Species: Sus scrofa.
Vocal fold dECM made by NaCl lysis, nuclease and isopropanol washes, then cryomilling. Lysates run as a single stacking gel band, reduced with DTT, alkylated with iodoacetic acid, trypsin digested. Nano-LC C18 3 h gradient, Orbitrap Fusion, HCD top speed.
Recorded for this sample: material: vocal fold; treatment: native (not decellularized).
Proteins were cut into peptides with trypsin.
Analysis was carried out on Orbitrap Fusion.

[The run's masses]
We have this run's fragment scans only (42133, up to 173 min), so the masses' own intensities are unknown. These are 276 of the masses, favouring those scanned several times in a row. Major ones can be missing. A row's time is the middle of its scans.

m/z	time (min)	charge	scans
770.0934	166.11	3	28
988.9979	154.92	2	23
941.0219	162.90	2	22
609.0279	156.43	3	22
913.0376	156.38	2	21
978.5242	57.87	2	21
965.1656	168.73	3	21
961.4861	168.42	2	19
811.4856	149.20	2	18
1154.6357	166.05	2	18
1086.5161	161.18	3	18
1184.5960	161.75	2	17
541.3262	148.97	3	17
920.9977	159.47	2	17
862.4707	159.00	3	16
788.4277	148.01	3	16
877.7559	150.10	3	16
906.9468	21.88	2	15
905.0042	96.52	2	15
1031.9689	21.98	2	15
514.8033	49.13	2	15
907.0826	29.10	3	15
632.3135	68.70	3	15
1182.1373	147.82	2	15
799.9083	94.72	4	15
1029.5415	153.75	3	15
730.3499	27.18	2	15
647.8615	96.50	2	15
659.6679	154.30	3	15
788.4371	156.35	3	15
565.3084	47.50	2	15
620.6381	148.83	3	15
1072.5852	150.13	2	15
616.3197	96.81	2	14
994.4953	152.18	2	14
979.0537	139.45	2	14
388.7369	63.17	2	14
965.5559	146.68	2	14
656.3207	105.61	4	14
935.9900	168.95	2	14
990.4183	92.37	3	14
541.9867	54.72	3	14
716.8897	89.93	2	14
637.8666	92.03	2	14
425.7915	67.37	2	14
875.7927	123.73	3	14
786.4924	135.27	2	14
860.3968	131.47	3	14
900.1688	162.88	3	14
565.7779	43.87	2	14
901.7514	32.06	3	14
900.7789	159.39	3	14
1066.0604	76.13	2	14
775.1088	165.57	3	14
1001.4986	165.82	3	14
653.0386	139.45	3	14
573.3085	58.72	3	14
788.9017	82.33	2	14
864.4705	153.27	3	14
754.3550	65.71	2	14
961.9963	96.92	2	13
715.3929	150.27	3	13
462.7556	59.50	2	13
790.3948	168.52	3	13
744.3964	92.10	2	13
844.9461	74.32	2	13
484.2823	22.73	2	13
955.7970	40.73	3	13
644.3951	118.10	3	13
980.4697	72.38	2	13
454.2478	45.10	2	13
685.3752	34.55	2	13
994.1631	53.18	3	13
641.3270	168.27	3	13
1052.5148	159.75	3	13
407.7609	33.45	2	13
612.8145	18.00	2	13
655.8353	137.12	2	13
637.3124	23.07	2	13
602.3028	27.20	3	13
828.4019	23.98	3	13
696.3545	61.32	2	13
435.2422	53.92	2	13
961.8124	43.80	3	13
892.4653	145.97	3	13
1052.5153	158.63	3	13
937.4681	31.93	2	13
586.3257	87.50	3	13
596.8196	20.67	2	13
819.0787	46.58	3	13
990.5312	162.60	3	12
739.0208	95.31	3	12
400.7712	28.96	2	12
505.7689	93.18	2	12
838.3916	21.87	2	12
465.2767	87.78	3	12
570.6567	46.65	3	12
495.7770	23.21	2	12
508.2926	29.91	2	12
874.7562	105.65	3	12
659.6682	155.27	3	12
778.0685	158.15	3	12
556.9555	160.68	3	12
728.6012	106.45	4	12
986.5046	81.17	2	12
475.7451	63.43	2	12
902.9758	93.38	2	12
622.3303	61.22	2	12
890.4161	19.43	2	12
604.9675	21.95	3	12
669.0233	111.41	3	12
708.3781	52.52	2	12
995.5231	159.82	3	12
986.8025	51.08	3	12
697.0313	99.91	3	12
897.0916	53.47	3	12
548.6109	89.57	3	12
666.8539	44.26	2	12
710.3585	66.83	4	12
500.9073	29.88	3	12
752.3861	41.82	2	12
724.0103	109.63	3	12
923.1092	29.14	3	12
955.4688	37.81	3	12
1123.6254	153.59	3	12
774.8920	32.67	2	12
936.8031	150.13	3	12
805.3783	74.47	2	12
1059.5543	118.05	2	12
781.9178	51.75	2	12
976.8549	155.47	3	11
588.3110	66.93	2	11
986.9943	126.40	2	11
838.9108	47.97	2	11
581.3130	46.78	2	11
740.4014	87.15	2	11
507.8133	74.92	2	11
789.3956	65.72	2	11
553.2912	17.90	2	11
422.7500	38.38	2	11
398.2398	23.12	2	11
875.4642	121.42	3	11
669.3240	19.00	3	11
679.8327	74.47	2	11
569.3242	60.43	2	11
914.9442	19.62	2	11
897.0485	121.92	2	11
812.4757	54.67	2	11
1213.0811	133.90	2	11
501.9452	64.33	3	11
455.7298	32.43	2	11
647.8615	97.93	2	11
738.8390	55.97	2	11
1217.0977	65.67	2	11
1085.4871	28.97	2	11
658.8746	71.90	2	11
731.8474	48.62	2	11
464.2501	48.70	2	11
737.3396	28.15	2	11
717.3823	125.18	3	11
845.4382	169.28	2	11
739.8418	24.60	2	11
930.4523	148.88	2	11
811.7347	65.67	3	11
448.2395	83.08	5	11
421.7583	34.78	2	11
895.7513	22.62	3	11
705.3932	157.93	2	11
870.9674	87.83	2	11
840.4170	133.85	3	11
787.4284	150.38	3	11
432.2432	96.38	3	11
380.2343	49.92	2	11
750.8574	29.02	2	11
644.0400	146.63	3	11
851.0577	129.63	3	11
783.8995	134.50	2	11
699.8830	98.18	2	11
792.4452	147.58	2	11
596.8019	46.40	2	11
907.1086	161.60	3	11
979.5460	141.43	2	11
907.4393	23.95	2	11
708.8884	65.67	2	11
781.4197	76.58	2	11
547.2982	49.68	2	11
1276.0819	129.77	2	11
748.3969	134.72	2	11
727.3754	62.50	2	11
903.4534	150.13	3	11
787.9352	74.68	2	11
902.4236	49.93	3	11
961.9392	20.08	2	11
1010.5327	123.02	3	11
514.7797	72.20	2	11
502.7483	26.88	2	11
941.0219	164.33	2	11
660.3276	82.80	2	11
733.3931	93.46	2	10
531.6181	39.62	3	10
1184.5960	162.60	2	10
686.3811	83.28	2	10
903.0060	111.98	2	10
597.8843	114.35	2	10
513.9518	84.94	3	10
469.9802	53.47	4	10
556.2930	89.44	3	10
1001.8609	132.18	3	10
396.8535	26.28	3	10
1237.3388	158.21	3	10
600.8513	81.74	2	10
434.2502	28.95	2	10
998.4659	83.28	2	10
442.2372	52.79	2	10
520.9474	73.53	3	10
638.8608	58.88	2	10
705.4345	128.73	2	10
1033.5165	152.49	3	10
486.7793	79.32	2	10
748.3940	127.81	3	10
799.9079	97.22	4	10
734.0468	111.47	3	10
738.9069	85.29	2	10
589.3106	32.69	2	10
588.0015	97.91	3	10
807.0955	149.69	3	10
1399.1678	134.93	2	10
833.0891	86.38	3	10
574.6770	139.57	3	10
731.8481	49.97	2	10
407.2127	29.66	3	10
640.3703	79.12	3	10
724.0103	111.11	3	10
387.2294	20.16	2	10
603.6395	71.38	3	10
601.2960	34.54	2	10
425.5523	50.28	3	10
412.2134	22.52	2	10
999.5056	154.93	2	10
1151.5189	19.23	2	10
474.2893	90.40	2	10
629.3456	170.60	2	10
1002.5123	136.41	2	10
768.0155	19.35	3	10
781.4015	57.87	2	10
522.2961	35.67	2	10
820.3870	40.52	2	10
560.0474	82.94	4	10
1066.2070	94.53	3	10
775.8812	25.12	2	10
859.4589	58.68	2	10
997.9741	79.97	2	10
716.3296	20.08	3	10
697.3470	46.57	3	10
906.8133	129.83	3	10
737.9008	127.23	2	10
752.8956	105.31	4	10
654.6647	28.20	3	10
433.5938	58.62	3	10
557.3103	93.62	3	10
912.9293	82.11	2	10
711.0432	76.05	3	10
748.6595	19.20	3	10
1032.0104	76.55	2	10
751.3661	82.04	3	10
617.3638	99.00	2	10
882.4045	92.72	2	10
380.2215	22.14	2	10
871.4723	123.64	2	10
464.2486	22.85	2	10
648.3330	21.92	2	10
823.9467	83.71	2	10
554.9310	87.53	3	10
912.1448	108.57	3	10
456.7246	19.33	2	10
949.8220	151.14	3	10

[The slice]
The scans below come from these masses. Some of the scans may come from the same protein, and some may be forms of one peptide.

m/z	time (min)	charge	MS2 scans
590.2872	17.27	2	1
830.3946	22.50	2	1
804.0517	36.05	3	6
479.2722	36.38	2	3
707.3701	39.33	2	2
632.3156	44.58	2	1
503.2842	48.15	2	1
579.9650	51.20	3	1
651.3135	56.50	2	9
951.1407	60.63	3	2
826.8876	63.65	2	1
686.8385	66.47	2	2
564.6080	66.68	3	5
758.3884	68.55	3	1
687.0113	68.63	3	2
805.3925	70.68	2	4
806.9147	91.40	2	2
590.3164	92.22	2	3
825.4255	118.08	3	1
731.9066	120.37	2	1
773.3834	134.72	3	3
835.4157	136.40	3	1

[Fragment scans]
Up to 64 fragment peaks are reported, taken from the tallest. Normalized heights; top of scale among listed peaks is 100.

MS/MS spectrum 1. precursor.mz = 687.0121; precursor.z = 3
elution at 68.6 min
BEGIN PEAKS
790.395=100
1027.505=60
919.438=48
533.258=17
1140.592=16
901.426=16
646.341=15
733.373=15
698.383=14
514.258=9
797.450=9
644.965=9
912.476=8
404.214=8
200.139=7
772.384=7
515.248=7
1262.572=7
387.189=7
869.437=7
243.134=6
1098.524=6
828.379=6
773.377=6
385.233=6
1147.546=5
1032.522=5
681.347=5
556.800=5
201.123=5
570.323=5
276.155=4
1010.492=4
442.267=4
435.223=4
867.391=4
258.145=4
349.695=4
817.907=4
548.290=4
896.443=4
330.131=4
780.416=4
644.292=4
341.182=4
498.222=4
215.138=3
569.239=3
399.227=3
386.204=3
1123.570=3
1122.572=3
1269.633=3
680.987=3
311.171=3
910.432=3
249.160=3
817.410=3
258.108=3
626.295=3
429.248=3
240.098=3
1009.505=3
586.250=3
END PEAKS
Proposed peptides:
1. AKLEQQVDDLEGSLEQEK 99%
From: a variant or close relative of Myosin-1 (MYH1, Q9TV61)
Annotation: 200.14 (b2), 201.12 (internal-SL), 215.14 (internal-LE-CO), 240.10 (internal-EQ-H2O), 243.13 (internal-LE), 258.11 (internal-EQ), 258.15 (y2-H2O), 276.16 (y2), 330.13 (internal-VDD), 341.18 (b6-NH3++), 349.70 (b6++), 386.20 (y3-H2O), 387.19 (y3-NH3), 399.23 (b7++), 404.21 (y3), 442.27 (b4), 514.26 (b9++), 515.25 (y4-H2O), 533.26 (y4), 570.32 (b5), 646.34 (y5), 698.38 (b6), 733.37 (y6), 772.38 (y7-H2O), 790.40 (y7), 797.45 (b7), 901.43 (y8-H2O), 912.48 (b8), 919.44 (y8), 1009.51 (b9-H2O), 1027.51 (b9), 1032.52 (y9), 1122.57 (b10-H2O), 1123.57 (b10-NH3), 1140.59 (b10), 1147.55 (y10), 1262.57 (y11), 1269.63 (b11)

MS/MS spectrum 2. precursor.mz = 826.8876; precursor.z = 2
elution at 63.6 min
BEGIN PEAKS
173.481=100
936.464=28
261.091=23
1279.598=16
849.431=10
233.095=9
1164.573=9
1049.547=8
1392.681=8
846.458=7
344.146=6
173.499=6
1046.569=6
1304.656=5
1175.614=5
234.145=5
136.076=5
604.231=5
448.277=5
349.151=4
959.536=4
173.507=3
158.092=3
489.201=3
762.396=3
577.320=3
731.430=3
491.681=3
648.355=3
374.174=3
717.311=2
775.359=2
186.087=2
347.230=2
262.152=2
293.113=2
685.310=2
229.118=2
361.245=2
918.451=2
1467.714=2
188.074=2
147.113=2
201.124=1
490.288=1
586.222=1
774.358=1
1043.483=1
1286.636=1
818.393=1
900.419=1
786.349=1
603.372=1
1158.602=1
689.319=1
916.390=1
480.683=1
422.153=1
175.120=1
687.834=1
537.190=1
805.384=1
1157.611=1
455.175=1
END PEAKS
Proposed peptides:
1. MEIDDLSSNAETISK 99%
From: a variant or close relative of Myosin-1 (MYH1, Q9TV61)
Annotation: 147.11 (y1), 201.12 (internal-LS), 229.12 (internal-ID), 233.10 (a2), 234.15 (y2), 261.09 (b2), 344.15 (internal-IDD), 347.23 (y3), 374.17 (b3), 448.28 (y4), 489.20 (b4), 577.32 (y5), 586.22 (b5-H2O), 604.23 (b5), 648.36 (y6), 687.83 (y13-H2O++), 689.32 (a6), 717.31 (b6), 762.40 (y7), 849.43 (y8), 918.45 (y9-H2O), 936.46 (y9), 1049.55 (y10), 1164.57 (y11), 1279.60 (y12), 1392.68 (y13)
Looks chimeric with: NAYEESLDQLETLK (2+), giving 186.09 (b2), 349.15 (b3), 361.25 (y3), 490.29 (y4), 603.37 (y5), 731.43 (y6), 846.46 (y7), 959.54 (y8), 1046.57 (y9), 1175.61 (y10), 1304.66 (y11), 1467.71 (y12)

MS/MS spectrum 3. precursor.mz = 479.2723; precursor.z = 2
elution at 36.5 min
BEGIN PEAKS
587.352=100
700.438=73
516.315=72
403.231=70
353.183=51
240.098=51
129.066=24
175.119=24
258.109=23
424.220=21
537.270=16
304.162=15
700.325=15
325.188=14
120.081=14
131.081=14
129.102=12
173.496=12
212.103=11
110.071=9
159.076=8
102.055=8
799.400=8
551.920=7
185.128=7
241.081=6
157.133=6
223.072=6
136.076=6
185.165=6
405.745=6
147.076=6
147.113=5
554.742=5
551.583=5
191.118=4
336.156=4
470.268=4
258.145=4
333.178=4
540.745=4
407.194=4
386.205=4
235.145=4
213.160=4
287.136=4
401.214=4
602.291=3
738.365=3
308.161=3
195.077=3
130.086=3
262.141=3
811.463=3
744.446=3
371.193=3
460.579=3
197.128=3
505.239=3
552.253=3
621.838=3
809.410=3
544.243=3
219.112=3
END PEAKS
Proposed peptides:
1. EQLAIVER 99%
From: a variant or close relative of Myosin-1 (MYH1, Q9TV61)
Annotation: 102.06 (a1), 157.13 (internal-LA-CO), 175.12 (y1), 185.13 (internal-LA), 185.17 (internal-IV-CO), 213.16 (internal-IV), 240.10 (b2-H2O), 241.08 (b2-NH3), 258.11 (b2), 287.14 (y2-NH3), 304.16 (y2), 353.18 (b3-H2O), 371.19 (b3), 386.21 (y3-NH3), 403.23 (y3), 405.75 (y7-H2O++), 424.22 (b4-H2O), 470.27 (precursor-H2O++), 516.32 (y4), 587.35 (y5), 700.44 (y6), 811.46 (y7-NH3)

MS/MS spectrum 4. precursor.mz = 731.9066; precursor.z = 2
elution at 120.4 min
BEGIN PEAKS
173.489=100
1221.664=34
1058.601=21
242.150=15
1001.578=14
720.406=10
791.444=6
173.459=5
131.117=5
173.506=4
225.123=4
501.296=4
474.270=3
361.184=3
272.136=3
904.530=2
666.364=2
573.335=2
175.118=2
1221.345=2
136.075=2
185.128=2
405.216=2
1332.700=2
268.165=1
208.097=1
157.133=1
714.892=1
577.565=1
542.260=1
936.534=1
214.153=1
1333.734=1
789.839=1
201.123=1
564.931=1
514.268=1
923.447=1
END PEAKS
Proposed peptides:
1. LQYGPLAFVLGER 99%
From: NADH dehydrogenase [ubiquinone] 1 alpha subcomplex subunit 10, mitochondrial (A0A8D0N428)
Annotation: 136.08 (Y immonium), 157.13 (internal-LA-CO), 175.12 (y1), 185.13 (internal-LA), 214.15 (a2), 225.12 (b2-NH3), 242.15 (b2), 268.17 (internal-GPL), 361.18 (y3), 405.22 (b3), 474.27 (y4), 501.30 (y9++), 542.26 (b5-NH3), 573.34 (y5), 666.36 (y12-H2O++), 720.41 (y6), 791.44 (y7), 904.53 (y8), 1001.58 (y9), 1058.60 (y10), 1221.66 (y11), 1332.70 (y12-NH3)

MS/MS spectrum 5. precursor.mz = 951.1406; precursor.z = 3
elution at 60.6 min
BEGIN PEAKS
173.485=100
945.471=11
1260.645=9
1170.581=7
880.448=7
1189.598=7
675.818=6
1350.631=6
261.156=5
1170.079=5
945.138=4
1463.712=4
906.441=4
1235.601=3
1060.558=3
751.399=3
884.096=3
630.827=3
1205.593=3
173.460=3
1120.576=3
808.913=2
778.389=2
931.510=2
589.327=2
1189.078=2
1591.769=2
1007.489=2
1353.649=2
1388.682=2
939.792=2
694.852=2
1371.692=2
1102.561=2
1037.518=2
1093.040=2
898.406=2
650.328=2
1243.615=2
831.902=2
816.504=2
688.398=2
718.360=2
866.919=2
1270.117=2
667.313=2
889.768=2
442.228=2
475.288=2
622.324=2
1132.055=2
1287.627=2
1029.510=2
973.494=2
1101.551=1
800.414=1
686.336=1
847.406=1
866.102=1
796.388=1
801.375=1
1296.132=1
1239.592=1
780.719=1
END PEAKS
Proposed peptides:
1. ALQEAHQQTLDDLQAEEDKVNTLNK 99%
From: a variant or close relative of Myosin-1 (MYH1, Q9TV61)
Annotation: 261.16 (y2), 442.23 (b4), 475.29 (y4), 589.33 (y5), 630.83 (y11++), 650.33 (b6), 667.31 (b12-NH3++), 675.82 (b12++), 686.34 (y12-NH3++), 688.40 (y6), 694.85 (y12++), 751.40 (y13++), 778.39 (b7), 796.39 (b14++), 808.91 (y14++), 816.50 (y7), 831.90 (b15++), 889.77 (y23+++), 906.44 (b8), 931.51 (y8), 945.14 (precursor-H2O+++), 945.47 (precursor-NH3+++), 973.49 (y17++), 1007.49 (b9), 1037.52 (y18++), 1060.56 (y9), 1093.04 (y19-NH3++), 1101.55 (y19++), 1102.56 (b10-H2O), 1120.58 (b10), 1132.06 (b20++), 1170.08 (y20++), 1170.58 (y20++ isotope), 1189.08 (b21++), 1189.60 (y10), 1205.59 (y21++), 1235.60 (b11), 1239.59 (b22++), 1243.62 (y11-NH3), 1260.65 (y11), 1270.12 (y22++), 1287.63 (b23-NH3++), 1296.13 (b23++), 1350.63 (b12), 1371.69 (y12-NH3), 1388.68 (y12), 1463.71 (b13), 1591.77 (b14)

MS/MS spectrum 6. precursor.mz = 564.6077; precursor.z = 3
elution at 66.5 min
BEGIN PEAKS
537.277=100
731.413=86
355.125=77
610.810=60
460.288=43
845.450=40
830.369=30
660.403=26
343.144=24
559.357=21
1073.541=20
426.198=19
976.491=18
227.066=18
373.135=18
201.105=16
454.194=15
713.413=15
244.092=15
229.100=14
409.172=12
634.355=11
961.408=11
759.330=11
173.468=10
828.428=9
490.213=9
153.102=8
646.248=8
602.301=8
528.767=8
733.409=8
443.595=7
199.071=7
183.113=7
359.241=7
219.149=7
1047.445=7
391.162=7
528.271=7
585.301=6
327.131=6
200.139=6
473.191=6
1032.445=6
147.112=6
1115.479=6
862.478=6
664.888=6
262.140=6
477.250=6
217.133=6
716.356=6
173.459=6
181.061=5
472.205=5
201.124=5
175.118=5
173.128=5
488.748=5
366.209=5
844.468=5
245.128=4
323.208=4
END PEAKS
Proposed peptides:
1. EDQVFPMNPPKFDK 99%
From: Myosin-1 (MYH1, Q9TV61) (or a close relative)
Annotation: 147.11 (y1), 201.11 (internal-PM-CO), 217.13 (internal-FP-CO), 227.07 (b2-H2O), 229.10 (internal-PM), 244.09 (internal-DQ), 245.13 (internal-FP), 262.14 (y2), 323.21 (internal-PPK), 343.14 (internal-PMN), 355.13 (b3-H2O), 366.21 (y6++), 373.14 (b3), 454.19 (b4-H2O), 472.21 (b4), 488.75 (y8++), 490.21 (internal-FPMN), 528.27 (y9-H2O++), 528.77 (y9-NH3++), 537.28 (y9++), 585.30 (internal-PPKFD), 602.30 (y10-NH3++), 610.81 (y10++), 634.36 (y5), 731.41 (y6), 828.43 (y7-NH3), 845.45 (y7), 961.41 (b8), 976.49 (y8), 1073.54 (y9)
Looks chimeric with: YSHEEIAMATVTALR (3+), giving 175.12 (y1), 359.24 (y3), 460.29 (y4), 559.36 (y5), 646.25 (b5), 660.40 (y6), 759.33 (b6), 830.37 (b7), 862.48 (y8), 1032.45 (b9)

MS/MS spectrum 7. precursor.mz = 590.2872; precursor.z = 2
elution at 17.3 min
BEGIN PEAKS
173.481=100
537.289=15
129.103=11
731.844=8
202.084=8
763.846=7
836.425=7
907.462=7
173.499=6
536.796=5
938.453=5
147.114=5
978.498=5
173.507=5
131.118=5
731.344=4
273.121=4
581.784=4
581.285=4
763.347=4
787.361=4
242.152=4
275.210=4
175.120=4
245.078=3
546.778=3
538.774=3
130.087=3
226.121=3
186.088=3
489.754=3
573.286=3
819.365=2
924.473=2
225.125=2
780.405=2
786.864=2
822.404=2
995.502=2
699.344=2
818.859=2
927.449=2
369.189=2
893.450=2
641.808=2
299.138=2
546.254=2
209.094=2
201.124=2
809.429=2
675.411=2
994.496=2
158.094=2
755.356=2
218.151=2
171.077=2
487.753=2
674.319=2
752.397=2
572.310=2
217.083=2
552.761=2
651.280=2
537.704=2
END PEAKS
Proposed peptides:
1. SNAAC[Carboxymethyl]TALDKK 99%
From: a variant or close relative of Myosin-1 (MYH1, Q9TV61)
Annotation: 129.10 (y1-H2O), 130.09 (y1-NH3), 147.11 (y1), 202.08 (b2), 273.12 (b3), 275.21 (y2), 489.75 (y9++), 546.78 (y10++), 581.29 (precursor-H2O++), 581.78 (precursor-NH3++), 675.41 (y6), 836.43 (y7), 907.46 (y8), 978.50 (y9)

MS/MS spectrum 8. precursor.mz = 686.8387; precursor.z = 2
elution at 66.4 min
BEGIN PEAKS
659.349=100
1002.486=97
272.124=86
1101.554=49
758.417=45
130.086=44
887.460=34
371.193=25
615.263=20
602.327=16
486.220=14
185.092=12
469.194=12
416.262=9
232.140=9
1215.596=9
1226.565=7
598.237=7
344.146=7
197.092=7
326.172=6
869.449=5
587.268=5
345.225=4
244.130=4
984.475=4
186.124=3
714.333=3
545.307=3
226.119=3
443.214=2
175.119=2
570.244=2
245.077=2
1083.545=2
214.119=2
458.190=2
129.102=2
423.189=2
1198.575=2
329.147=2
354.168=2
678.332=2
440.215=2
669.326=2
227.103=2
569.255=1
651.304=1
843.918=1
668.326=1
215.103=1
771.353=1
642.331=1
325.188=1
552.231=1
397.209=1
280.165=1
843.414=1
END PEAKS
Proposed peptides:
1. LEQDEEQRLGR 40%
Annotation: 175.12 (y1), 232.14 (y2), 245.08 (internal-DE), 345.23 (y3), 354.17 (b3-NH3), 371.19 (b3), 469.19 (b4-NH3), 486.22 (b4), 587.27 (a5), 598.24 (b5-NH3), 615.26 (b5), 678.33 (precursor-NH3++), 1198.58 (b10)

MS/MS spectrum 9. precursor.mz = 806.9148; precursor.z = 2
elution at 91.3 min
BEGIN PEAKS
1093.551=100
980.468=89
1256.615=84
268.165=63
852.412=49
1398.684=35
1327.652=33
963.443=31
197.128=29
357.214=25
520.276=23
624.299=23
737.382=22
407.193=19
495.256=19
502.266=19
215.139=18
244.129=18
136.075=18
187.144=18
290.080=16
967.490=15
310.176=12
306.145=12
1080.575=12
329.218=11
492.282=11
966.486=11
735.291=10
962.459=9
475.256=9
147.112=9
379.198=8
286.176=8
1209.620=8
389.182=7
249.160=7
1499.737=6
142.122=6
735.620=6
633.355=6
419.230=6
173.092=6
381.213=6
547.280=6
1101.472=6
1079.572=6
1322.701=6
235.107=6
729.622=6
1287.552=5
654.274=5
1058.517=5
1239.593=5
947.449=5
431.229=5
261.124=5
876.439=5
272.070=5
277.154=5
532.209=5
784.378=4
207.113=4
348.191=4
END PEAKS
Proposed peptides:
1. ITAAYLQDIENAYK 99%
From: NADH dehydrogenase [ubiquinone] 1 alpha subcomplex subunit 10, mitochondrial (A0A8D0N428)
Annotation: 136.08 (Y immonium), 147.11 (y1), 173.09 (internal-TA), 187.14 (a2), 197.13 (b2-H2O), 207.11 (internal-AY-CO), 215.14 (b2), 235.11 (internal-AY), 244.13 (internal-TAA), 249.16 (internal-YL-CO), 268.17 (b3-H2O), 277.15 (internal-YL), 286.18 (b3), 306.15 (internal-AAY), 310.18 (y2), 329.22 (a4), 348.19 (internal-AYL), 357.21 (b4), 381.21 (y3), 407.19 (internal-TAAY), 419.23 (internal-AAYL), 492.28 (a5), 495.26 (y4), 502.27 (b5-H2O), 520.28 (b5), 547.28 (y9++), 624.30 (y5), 633.36 (b6), 737.38 (y6), 852.41 (y7), 876.44 (b8), 962.46 (y8-H2O), 963.44 (y8-NH3), 980.47 (y8), 1093.55 (y9), 1239.59 (y10-NH3), 1256.62 (y10), 1327.65 (y11), 1398.68 (y12), 1499.74 (y13)

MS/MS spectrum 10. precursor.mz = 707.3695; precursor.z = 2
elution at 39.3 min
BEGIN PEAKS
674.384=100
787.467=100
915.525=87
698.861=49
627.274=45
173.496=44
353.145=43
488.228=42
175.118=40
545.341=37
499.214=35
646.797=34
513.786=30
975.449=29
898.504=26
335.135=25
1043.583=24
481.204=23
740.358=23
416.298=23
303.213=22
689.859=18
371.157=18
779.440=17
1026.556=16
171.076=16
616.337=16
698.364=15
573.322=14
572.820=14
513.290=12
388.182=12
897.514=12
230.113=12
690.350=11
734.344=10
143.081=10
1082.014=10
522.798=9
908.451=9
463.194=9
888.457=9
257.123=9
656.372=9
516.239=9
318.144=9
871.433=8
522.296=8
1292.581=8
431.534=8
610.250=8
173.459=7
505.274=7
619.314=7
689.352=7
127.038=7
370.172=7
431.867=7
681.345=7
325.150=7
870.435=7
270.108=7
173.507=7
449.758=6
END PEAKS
Proposed peptides:
1. [Gln->pyro-Glu]-QASTQQIEELKR 99%
From: a variant or close relative of Myosin-1 (MYH1, Q9TV61)
Annotation: 175.12 (y1), 230.11 (internal-TQ), 257.12 (internal-QQ), 270.11 (b3), 303.21 (y2), 353.15 (b4-H2O), 371.16 (b4), 388.18 (internal-ASTQ), 416.30 (y3), 449.76 (y7-NH3++), 481.20 (b5-H2O), 499.21 (b5), 513.29 (y8-H2O++), 513.79 (y8-NH3++), 522.30 (y8++), 522.80 (y8++ isotope), 545.34 (y4), 572.82 (y9++), 573.32 (y9++ isotope), 610.25 (b6-NH3), 616.34 (y10++), 627.27 (b6), 656.37 (y5-H2O), 674.38 (y5), 698.36 (precursor-H2O++), 698.86 (precursor-NH3++), 740.36 (b7), 787.47 (y6), 897.51 (y7-H2O), 898.50 (y7-NH3), 915.53 (y7), 1026.56 (y8-NH3), 1043.58 (y8)

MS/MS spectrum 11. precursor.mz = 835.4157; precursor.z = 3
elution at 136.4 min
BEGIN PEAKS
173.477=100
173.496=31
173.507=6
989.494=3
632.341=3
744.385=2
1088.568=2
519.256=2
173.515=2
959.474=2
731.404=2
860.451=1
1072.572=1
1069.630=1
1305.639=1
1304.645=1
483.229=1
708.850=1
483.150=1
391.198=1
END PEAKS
Proposed peptides:
1. K[Carboxymethyl]LESDISQLQSEVEEVIQESR 35%
From: a variant or close relative of Myosin-1 (MYH1, Q9TV61), if the peptide is right
Annotation: 391.20 (y3), 519.26 (y4), 632.34 (y5), 708.85 (b12++), 731.40 (y6), 744.39 (b6), 860.45 (y7), 959.47 (b8), 989.49 (y8), 1072.57 (b9), 1088.57 (y9), 1304.65 (y11), 1305.64 (y11 isotope)

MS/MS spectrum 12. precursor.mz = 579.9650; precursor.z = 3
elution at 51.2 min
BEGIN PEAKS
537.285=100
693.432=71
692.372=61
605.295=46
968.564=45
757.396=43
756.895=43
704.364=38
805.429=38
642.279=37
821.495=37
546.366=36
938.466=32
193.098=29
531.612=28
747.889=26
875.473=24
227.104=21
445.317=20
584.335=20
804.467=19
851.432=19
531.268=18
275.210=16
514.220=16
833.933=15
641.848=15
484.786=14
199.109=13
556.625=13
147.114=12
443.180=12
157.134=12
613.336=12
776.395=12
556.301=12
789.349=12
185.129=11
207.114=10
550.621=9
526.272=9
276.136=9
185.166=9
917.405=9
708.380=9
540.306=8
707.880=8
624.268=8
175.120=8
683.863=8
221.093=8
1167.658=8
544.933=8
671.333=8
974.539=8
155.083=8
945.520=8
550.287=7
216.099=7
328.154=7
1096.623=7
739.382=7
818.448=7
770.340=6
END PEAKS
Proposed peptides:
1. AGPETDAQFQFTGIKK 99%
From: ATP synthase membrane subunit k (ATP5MK, A0A4X1TN07)
Annotation: 147.11 (y1), 155.08 (internal-GP), 199.11 (internal-PE-CO), 227.10 (internal-PE), 275.21 (y2), 276.14 (internal-QF), 328.15 (internal-PET), 443.18 (internal-PETD), 445.32 (y4), 484.79 (y8++), 514.22 (internal-PETDA), 537.29 (y14+++), 540.31 (y9-NH3++), 546.37 (y5), 584.34 (y10++), 624.27 (b7-H2O), 641.85 (y11++), 642.28 (b7), 683.86 (y12-NH3++), 692.37 (y12++), 693.43 (y6), 747.89 (y13-H2O++), 756.90 (y13++), 757.40 (y13++ isotope), 770.34 (b8), 804.47 (y7-NH3), 805.43 (y14++), 821.50 (y7), 833.93 (y15++), 917.41 (b9), 968.56 (y8), 1096.62 (y9), 1167.66 (y10)

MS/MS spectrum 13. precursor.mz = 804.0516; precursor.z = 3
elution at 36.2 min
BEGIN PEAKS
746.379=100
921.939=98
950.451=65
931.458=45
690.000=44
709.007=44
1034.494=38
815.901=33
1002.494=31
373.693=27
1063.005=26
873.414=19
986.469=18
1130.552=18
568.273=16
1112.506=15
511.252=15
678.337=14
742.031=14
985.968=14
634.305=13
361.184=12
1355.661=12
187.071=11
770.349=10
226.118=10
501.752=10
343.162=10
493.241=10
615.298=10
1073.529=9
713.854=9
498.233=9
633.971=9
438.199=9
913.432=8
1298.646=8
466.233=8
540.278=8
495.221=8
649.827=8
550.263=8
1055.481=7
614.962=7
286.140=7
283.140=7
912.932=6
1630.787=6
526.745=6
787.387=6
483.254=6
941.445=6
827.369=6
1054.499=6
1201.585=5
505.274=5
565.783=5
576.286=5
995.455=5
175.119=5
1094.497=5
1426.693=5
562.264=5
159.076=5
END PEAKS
Proposed peptides:
1. K[Carboxymethyl]RPDEVPDAGPM[Oxidation]KTNSTNNHK 25%
2. K[Carboxymethyl]RPDEVPDAGP[Oxidation]MKTNSTNNHK 5%
The doubt is over which residue is modified.
From: Neuroplastin (NPTN, A0A8W4FIS6), if the peptide is right
Annotation for the leading candidate: 495.22 (y4-NH3), 498.23 (b8++), 562.26 (b10++), 941.45 (b17-NH3++), 1034.49 (y19++), 1055.48 (b19-NH3++), 1112.51 (y20++)

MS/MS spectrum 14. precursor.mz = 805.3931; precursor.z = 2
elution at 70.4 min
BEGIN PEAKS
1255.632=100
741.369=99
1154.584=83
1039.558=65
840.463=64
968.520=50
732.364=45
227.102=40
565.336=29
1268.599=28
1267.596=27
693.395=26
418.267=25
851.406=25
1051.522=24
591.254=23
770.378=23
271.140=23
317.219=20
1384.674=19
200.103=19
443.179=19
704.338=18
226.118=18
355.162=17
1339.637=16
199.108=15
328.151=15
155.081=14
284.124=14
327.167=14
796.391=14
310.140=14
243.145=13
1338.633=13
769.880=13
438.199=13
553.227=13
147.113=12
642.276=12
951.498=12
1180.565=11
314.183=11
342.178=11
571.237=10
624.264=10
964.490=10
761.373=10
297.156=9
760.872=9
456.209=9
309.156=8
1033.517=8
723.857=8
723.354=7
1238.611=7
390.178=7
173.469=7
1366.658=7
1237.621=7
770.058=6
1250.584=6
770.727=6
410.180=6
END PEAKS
Compared with scan 12, this peptide measures about 128.10 Da lighter. The peaks in common include scan 12's b7 and y1. Moved by the same mass: that scan's y4 to 317.22 (y3 here), y5 to 418.27 (y4 here), y6 to 565.34 (y5 here), y7 to 693.40 (y6 here), y8 to 840.46 (y7 here).
Proposed peptides:
1. AGPETDAQFQFTGIK 99%
From: ATP synthase membrane subunit k (ATP5MK, A0A4X1TN07)
Annotation: 147.11 (y1), 155.08 (internal-GP), 199.11 (internal-PE-CO), 226.12 (b3), 227.10 (internal-PE), 284.12 (internal-GPE), 310.14 (internal-PET-H2O), 317.22 (y3), 327.17 (a4), 328.15 (internal-PET), 355.16 (b4), 418.27 (y4), 438.20 (b5-H2O), 443.18 (internal-PETD), 456.21 (b5), 553.23 (b6-H2O), 565.34 (y5), 571.24 (b6), 624.26 (b7-H2O), 642.28 (b7), 693.40 (y6), 732.36 (y13-H2O++), 741.37 (y13++), 760.87 (y14-H2O++), 761.37 (y14-NH3++), 769.88 (y14++), 770.38 (y14++ isotope), 796.39 (precursor-H2O++), 840.46 (y7), 951.50 (y8-NH3), 968.52 (y8), 1039.56 (y9), 1154.58 (y10), 1237.62 (y11-H2O), 1238.61 (y11-NH3), 1255.63 (y11), 1366.66 (y12-H2O), 1384.67 (y12)
Looks chimeric with: AGAAASESLFISNHAY (2+), giving 200.10 (b3), 271.14 (b4), 342.18 (b5), 390.18 (y3), 591.25 (y5), 704.34 (y6), 851.41 (y7), 964.49 (y8), 1051.52 (y9), 1180.57 (y10), 1267.60 (y11), 1338.63 (y12)

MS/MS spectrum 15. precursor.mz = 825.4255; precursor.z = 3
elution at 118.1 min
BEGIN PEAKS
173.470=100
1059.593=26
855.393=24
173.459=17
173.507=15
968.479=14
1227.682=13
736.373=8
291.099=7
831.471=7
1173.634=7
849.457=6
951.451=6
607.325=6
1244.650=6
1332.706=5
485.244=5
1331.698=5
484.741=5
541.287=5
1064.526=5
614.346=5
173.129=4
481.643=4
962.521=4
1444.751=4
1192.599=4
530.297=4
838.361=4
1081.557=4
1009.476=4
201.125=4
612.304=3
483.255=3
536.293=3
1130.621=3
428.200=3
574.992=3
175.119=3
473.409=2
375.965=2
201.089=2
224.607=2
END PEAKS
Proposed peptides:
1. KEEPTSDQIISANPLLEAFGNAK via the M+2 peak 90%
From: a variant or close relative of Myosin-1 (MYH1, Q9TV61)
Annotation: 201.13 (y2-NH3), 530.30 (y10++), 536.29 (y5), 607.33 (y6), 736.37 (y7), 849.46 (y8), 962.52 (y9), 1059.59 (y10), 1173.63 (y11), 1244.65 (y12), 1331.70 (y13), 1332.71 (y13 isotope), 1444.75 (y14)

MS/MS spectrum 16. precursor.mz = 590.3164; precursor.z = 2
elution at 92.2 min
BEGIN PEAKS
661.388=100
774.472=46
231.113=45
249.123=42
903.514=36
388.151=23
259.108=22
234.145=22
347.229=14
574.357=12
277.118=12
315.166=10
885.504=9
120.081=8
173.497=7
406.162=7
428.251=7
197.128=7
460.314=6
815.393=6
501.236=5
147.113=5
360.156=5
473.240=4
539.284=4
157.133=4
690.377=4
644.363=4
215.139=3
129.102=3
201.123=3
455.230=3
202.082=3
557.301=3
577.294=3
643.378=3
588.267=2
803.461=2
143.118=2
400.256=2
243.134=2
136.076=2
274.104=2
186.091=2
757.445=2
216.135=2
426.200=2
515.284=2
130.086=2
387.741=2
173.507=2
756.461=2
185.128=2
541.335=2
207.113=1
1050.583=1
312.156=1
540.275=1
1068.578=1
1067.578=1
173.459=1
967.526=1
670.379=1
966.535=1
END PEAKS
Proposed peptides:
1. EFEISNLLSK 99%
From: a variant or close relative of Myosin-1 (MYH1, Q9TV61)
Annotation: 120.08 (F immonium), 129.10 (y1-H2O), 130.09 (y1-NH3), 147.11 (y1), 201.12 (internal-IS), 202.08 (internal-SN), 215.14 (internal-EI-CO), 216.14 (y2-H2O), 234.15 (y2), 243.13 (internal-EI), 249.12 (a2), 259.11 (b2-H2O), 277.12 (b2), 315.17 (internal-ISN), 347.23 (y3), 387.74 (y7++), 388.15 (b3-H2O), 406.16 (b3), 428.25 (internal-ISNL), 460.31 (y4), 501.24 (b4-H2O), 574.36 (y5), 588.27 (b5-H2O), 643.38 (y6-H2O), 644.36 (y6-NH3), 661.39 (y6), 756.46 (y7-H2O), 757.45 (y7-NH3), 774.47 (y7), 815.39 (b7-H2O), 885.50 (y8-H2O), 903.51 (y8), 1050.58 (y9)

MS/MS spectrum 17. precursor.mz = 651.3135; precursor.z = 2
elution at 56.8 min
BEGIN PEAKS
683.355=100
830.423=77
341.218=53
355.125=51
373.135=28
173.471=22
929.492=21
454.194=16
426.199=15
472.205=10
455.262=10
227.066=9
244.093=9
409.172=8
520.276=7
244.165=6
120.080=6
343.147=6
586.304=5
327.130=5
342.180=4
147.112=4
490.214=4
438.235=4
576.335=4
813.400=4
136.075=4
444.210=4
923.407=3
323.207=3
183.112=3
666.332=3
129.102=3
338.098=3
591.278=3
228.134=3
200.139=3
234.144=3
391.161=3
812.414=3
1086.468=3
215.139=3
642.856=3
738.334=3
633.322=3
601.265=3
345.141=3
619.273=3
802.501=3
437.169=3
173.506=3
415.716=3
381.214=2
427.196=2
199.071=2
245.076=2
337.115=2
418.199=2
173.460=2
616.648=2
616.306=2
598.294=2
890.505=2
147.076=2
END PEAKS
Compared with scan 6, this peptide measures about 390.19 Da lighter. Shared peaks include scan 6's b3, b4 and y1. Moved by the same mass: that scan's y5 to 244.17 (y2 here), y6 to 341.22 (y3 here), y7 to 455.26 (y4 here), y8 to 586.30 (y5 here), y9 to 683.36 (y6 here).
Proposed peptides:
1. EDQVFPMNPPK 99%
From: Myosin-1 (MYH1, Q9TV61) (or a close relative)
Annotation: 120.08 (F immonium), 129.10 (y1-H2O), 147.11 (y1), 200.14 (internal-QV-CO), 227.07 (b2-H2O), 228.13 (internal-QV), 244.09 (internal-DQ), 244.17 (y2), 245.08 (b2), 323.21 (y3-H2O), 341.22 (y3), 342.18 (y6++), 343.15 (internal-PMN), 345.14 (a3), 355.13 (b3-H2O), 373.14 (b3), 415.72 (y7++), 438.24 (y4-NH3), 444.21 (a4), 454.19 (b4-H2O), 455.26 (y4), 472.21 (b4), 490.21 (internal-FPMN), 586.30 (y5), 591.28 (a5), 601.27 (b5-H2O), 619.27 (b5), 666.33 (y6-NH3), 683.36 (y6), 813.40 (y7-NH3), 830.42 (y7), 929.49 (y8)

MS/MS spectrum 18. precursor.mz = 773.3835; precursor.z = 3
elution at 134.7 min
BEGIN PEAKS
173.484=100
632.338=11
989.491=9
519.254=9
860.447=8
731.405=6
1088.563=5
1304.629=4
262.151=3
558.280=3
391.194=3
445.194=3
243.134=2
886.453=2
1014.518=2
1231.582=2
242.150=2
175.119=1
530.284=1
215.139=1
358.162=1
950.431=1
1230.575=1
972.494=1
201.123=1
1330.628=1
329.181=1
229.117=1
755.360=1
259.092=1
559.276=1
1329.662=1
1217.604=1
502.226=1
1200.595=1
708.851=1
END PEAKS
Proposed peptides:
1. LESDISQLQSEVEEVIQESR 99%
From: a variant or close relative of Myosin-1 (MYH1, Q9TV61)
Annotation: 175.12 (y1), 201.12 (internal-IS), 215.14 (a2), 229.12 (internal-DI), 242.15 (internal-QL), 243.13 (b2), 259.09 (internal-EE), 262.15 (y2), 329.18 (internal-ISQ), 358.16 (internal-EVE), 391.19 (y3), 445.19 (b4), 502.23 (y4-NH3), 519.25 (y4), 530.28 (a5), 558.28 (b5), 632.34 (y5), 731.41 (y6), 755.36 (b7-H2O), 860.45 (y7), 886.45 (b8), 989.49 (y8), 1014.52 (b9), 1088.56 (y9), 1217.60 (y10), 1230.58 (b11), 1231.58 (b11 isotope), 1304.63 (y11), 1329.66 (b12)

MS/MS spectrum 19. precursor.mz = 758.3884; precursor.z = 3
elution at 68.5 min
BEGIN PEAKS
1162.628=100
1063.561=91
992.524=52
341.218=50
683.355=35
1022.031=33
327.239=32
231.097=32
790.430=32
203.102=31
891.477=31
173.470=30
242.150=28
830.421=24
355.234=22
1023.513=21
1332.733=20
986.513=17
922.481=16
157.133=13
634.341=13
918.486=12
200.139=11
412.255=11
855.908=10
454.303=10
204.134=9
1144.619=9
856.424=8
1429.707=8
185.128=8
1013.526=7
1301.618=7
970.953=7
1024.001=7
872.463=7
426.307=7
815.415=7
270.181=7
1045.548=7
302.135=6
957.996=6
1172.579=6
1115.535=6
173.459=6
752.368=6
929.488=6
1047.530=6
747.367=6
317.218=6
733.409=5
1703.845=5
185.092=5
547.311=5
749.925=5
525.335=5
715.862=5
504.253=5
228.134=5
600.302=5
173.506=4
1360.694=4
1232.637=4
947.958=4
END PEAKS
Against scan 17, this peptide measures about 971.53 Da heavier. Shared peaks include scan 17's y3, y6, y7 and y8.
Proposed peptides:
1. TEAGATLTVKEDQVFPMNPPK 99%
From: Myosin-1 (MYH1, Q9TV61) (or a close relative)
Annotation: 203.10 (a2), 228.13 (y4++), 231.10 (b2), 302.14 (b3), 341.22 (y3), 683.36 (y6), 815.42 (y14++), 830.42 (y7), 922.48 (y16++), 929.49 (y8), 958.00 (y17++), 986.51 (y18++), 1013.53 (y19-NH3++), 1022.03 (y19++), 1172.58 (y10), 1301.62 (y11), 1429.71 (y12)
Looks chimeric with: AIGIVATTGVSTEIGK (2+), giving 185.13 (b2), 204.13 (y2), 242.15 (b3), 317.22 (y3), 355.23 (b4), 454.30 (b5), 525.34 (b6), 547.31 (y5), 634.34 (y6), 733.41 (y7), 790.43 (y8), 891.48 (y9), 992.52 (y10), 1063.56 (y11), 1162.63 (y12), 1332.73 (y14)

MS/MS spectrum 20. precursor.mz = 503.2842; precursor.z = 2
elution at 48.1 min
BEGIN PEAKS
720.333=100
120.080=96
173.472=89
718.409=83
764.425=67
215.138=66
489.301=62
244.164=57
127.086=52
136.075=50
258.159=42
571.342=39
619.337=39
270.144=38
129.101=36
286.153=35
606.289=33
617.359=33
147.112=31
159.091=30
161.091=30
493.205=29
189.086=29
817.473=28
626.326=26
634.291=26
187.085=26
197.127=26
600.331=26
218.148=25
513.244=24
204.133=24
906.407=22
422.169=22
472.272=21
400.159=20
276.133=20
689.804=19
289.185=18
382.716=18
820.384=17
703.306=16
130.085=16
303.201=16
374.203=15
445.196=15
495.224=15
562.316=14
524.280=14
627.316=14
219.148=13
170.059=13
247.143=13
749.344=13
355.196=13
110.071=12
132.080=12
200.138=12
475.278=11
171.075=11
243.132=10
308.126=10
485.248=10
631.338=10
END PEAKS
Proposed peptides:
1. TSVFVVEPK 99%
From: a variant or close relative of Myosin-1 (MYH1, Q9TV61)
Annotation: 120.08 (F immonium), 129.10 (y1-H2O), 130.09 (y1-NH3), 147.11 (y1), 161.09 (a2), 171.08 (b2-H2O), 189.09 (b2), 244.16 (y2), 270.14 (b3-H2O), 355.20 (y3-H2O), 472.27 (y4), 571.34 (y5), 718.41 (y6), 817.47 (y7)

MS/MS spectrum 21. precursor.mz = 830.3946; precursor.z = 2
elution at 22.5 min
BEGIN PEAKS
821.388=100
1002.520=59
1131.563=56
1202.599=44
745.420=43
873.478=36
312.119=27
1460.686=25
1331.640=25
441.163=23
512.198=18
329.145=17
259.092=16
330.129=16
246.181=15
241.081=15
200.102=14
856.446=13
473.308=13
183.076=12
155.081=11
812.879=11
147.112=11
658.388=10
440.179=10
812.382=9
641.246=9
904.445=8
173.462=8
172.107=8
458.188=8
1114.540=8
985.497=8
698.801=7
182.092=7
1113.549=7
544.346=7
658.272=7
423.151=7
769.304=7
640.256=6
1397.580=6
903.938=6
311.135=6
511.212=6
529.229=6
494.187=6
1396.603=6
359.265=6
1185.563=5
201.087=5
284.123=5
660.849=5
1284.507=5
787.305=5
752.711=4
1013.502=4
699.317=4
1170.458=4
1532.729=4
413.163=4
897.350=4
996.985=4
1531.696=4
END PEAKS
Proposed peptides:
1. QAEEAEEQSNANLVK 99%
From: a variant or close relative of Myosin-1 (MYH1, Q9TV61)
Annotation: 147.11 (y1), 172.11 (a2), 182.09 (b2-H2O), 183.08 (b2-NH3), 200.10 (b2), 201.09 (internal-AE), 241.08 (internal-EE-H2O), 246.18 (y2), 259.09 (internal-EE), 311.14 (b3-H2O), 312.12 (b3-NH3), 329.15 (b3), 330.13 (internal-AEE), 359.27 (y3), 440.18 (b4-H2O), 441.16 (b4-NH3), 458.19 (b4), 473.31 (y4), 511.21 (b5-H2O), 512.20 (b5-NH3), 529.23 (b5), 544.35 (y5), 640.26 (b6-H2O), 641.25 (b6-NH3), 658.27 (b6), 658.39 (y6), 745.42 (y7), 769.30 (b7-H2O), 787.31 (b7), 821.39 (precursor-H2O++), 856.45 (y8-NH3), 873.48 (y8), 897.35 (b8-H2O), 985.50 (y9-NH3), 1002.52 (y9), 1113.55 (y10-H2O), 1114.54 (y10-NH3), 1131.56 (y10), 1170.46 (b11-NH3), 1185.56 (y11-NH3), 1202.60 (y11), 1284.51 (b12-NH3), 1331.64 (y12), 1396.60 (b13-H2O), 1397.58 (b13-NH3), 1460.69 (y13)

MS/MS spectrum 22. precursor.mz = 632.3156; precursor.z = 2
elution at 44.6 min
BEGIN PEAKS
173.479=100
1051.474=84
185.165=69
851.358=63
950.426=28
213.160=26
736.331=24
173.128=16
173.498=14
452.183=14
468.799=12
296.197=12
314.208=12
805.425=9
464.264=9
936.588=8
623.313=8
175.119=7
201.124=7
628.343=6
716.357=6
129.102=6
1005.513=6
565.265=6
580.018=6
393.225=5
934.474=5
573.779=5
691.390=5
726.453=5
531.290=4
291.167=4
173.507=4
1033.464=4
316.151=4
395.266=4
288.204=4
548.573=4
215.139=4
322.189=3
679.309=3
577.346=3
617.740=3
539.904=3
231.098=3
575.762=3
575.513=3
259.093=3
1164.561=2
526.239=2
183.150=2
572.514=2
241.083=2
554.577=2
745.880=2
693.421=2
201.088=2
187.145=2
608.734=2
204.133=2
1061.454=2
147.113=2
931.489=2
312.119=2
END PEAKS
Proposed peptides:
1. VITVDGNIC[Carboxymethyl]SGK 99%
From: NADH dehydrogenase [ubiquinone] 1 alpha subcomplex subunit 10, mitochondrial (A0A8D0N428)
Annotation: 129.10 (y1-H2O), 147.11 (y1), 173.13 (internal-TV-CO), 185.17 (a2), 187.15 (internal-IT-CO), 201.12 (internal-TV), 204.13 (y2), 213.16 (b2), 215.14 (internal-IT), 291.17 (y3), 296.20 (b3-H2O), 314.21 (b3), 316.15 (internal-TVD), 395.27 (b4-H2O), 452.18 (y4), 526.24 (y10++), 565.27 (y5), 573.78 (y11-H2O++), 623.31 (precursor-H2O++), 679.31 (y6), 736.33 (y7), 851.36 (y8), 950.43 (y9), 1033.46 (y10-H2O), 1051.47 (y10), 1164.56 (y11)
Looks chimeric with: EEAENNLAAFR (2+), giving 175.12 (y1), 259.09 (b2), 322.19 (y2), 393.23 (y3), 464.26 (y4), 577.35 (y5), 691.39 (y6), 934.47 (y8), 1005.51 (y9)

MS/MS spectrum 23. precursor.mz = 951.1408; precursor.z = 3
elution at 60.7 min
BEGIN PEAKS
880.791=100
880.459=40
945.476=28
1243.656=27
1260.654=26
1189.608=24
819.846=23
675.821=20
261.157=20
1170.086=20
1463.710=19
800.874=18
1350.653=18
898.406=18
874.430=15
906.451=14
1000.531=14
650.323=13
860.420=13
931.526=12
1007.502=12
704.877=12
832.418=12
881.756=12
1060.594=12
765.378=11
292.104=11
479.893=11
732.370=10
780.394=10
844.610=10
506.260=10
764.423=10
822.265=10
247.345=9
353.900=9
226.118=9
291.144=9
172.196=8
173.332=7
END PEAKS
Same precursor as scan 5 and at about the same time. Recurring here: that scan's b12, b12++, b13, y2, y8, y10, y11 and y20++.
Proposed peptides:
1. ALQEAHQQTLDDLQAEEDKVNTLNK 90%
From: a variant or close relative of Myosin-1 (MYH1, Q9TV61)
Annotation: 261.16 (y2), 650.32 (b6), 675.82 (b12++), 732.37 (b13++), 906.45 (b8), 931.53 (y8), 945.48 (precursor-NH3+++), 1007.50 (b9), 1170.09 (y20++), 1189.61 (y10), 1260.65 (y11), 1350.65 (b12), 1463.71 (b13)

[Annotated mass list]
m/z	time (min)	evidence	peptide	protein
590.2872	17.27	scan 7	SNAAC[Carboxymethyl]TALDKK	a variant or close relative of MYH1
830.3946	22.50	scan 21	QAEEAEEQSNANLVK	a variant or close relative of MYH1
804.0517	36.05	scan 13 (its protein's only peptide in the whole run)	K[Carboxymethyl]RPDEVPDAGPM[Oxidation]KTNSTNNHK (only a guess)	NPTN, if the peptide is right (rests on one peptide)
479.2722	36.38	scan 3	EQLAIVER	a variant or close relative of MYH1
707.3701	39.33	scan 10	[Gln->pyro-Glu]-QASTQQIEELKR	a variant or close relative of MYH1
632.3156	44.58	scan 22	VITVDGNIC[Carboxymethyl]SGK	NADH dehydrogenase [ubiquinone] 1 alpha subcomplex subunit 10, mitochondrial (A0A8D0N428)
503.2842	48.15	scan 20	TSVFVVEPK	a variant or close relative of MYH1
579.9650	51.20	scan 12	AGPETDAQFQFTGIKK	ATP5MK
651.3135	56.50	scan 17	EDQVFPMNPPK	MYH1 (or a close relative)
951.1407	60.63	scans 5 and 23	ALQEAHQQTLDDLQAEEDKVNTLNK	a variant or close relative of MYH1
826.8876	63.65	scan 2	MEIDDLSSNAETISK	a variant or close relative of MYH1
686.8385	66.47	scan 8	LEQDEEQRLGR (only a guess)	-
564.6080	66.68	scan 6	EDQVFPMNPPKFDK	MYH1 (or a close relative)
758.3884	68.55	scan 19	TEAGATLTVKEDQVFPMNPPK	MYH1 (or a close relative)
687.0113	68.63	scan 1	AKLEQQVDDLEGSLEQEK	a variant or close relative of MYH1
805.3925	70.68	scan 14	AGPETDAQFQFTGIK	ATP5MK
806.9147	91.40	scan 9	ITAAYLQDIENAYK	NADH dehydrogenase [ubiquinone] 1 alpha subcomplex subunit 10, mitochondrial (A0A8D0N428)
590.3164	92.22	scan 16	EFEISNLLSK	a variant or close relative of MYH1
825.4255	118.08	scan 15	KEEPTSDQIISANPLLEAFGNAK via the M+2 peak	a variant or close relative of MYH1
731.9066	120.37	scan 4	LQYGPLAFVLGER	NADH dehydrogenase [ubiquinone] 1 alpha subcomplex subunit 10, mitochondrial (A0A8D0N428)
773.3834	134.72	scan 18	LESDISQLQSEVEEVIQESR	a variant or close relative of MYH1
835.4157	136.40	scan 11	K[Carboxymethyl]LESDISQLQSEVEEVIQESR (only a guess)	a variant or close relative of MYH1, if the peptide is right

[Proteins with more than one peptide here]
- Scans 1, 2, 3, 5, 6, 7, 10, 15, 16, 17, 18, 19, 20, 21 and 23: 14 peptides of Myosin-1 (MYH1, Q9TV61) or of its close relatives. Scan 11 may belong here too.
- Scans 4, 9 and 22: 3 peptides of NADH dehydrogenase [ubiquinone] 1 alpha subcomplex subunit 10, mitochondrial (A0A8D0N428). These scans cover residues 38-50, 61-72 and 265-278 of its 391 residues.
- Scans 12 and 14: 2 peptides of ATP synthase membrane subunit k (ATP5MK, A0A4X1TN07). These scans cover residues 2-17 of its 58 residues.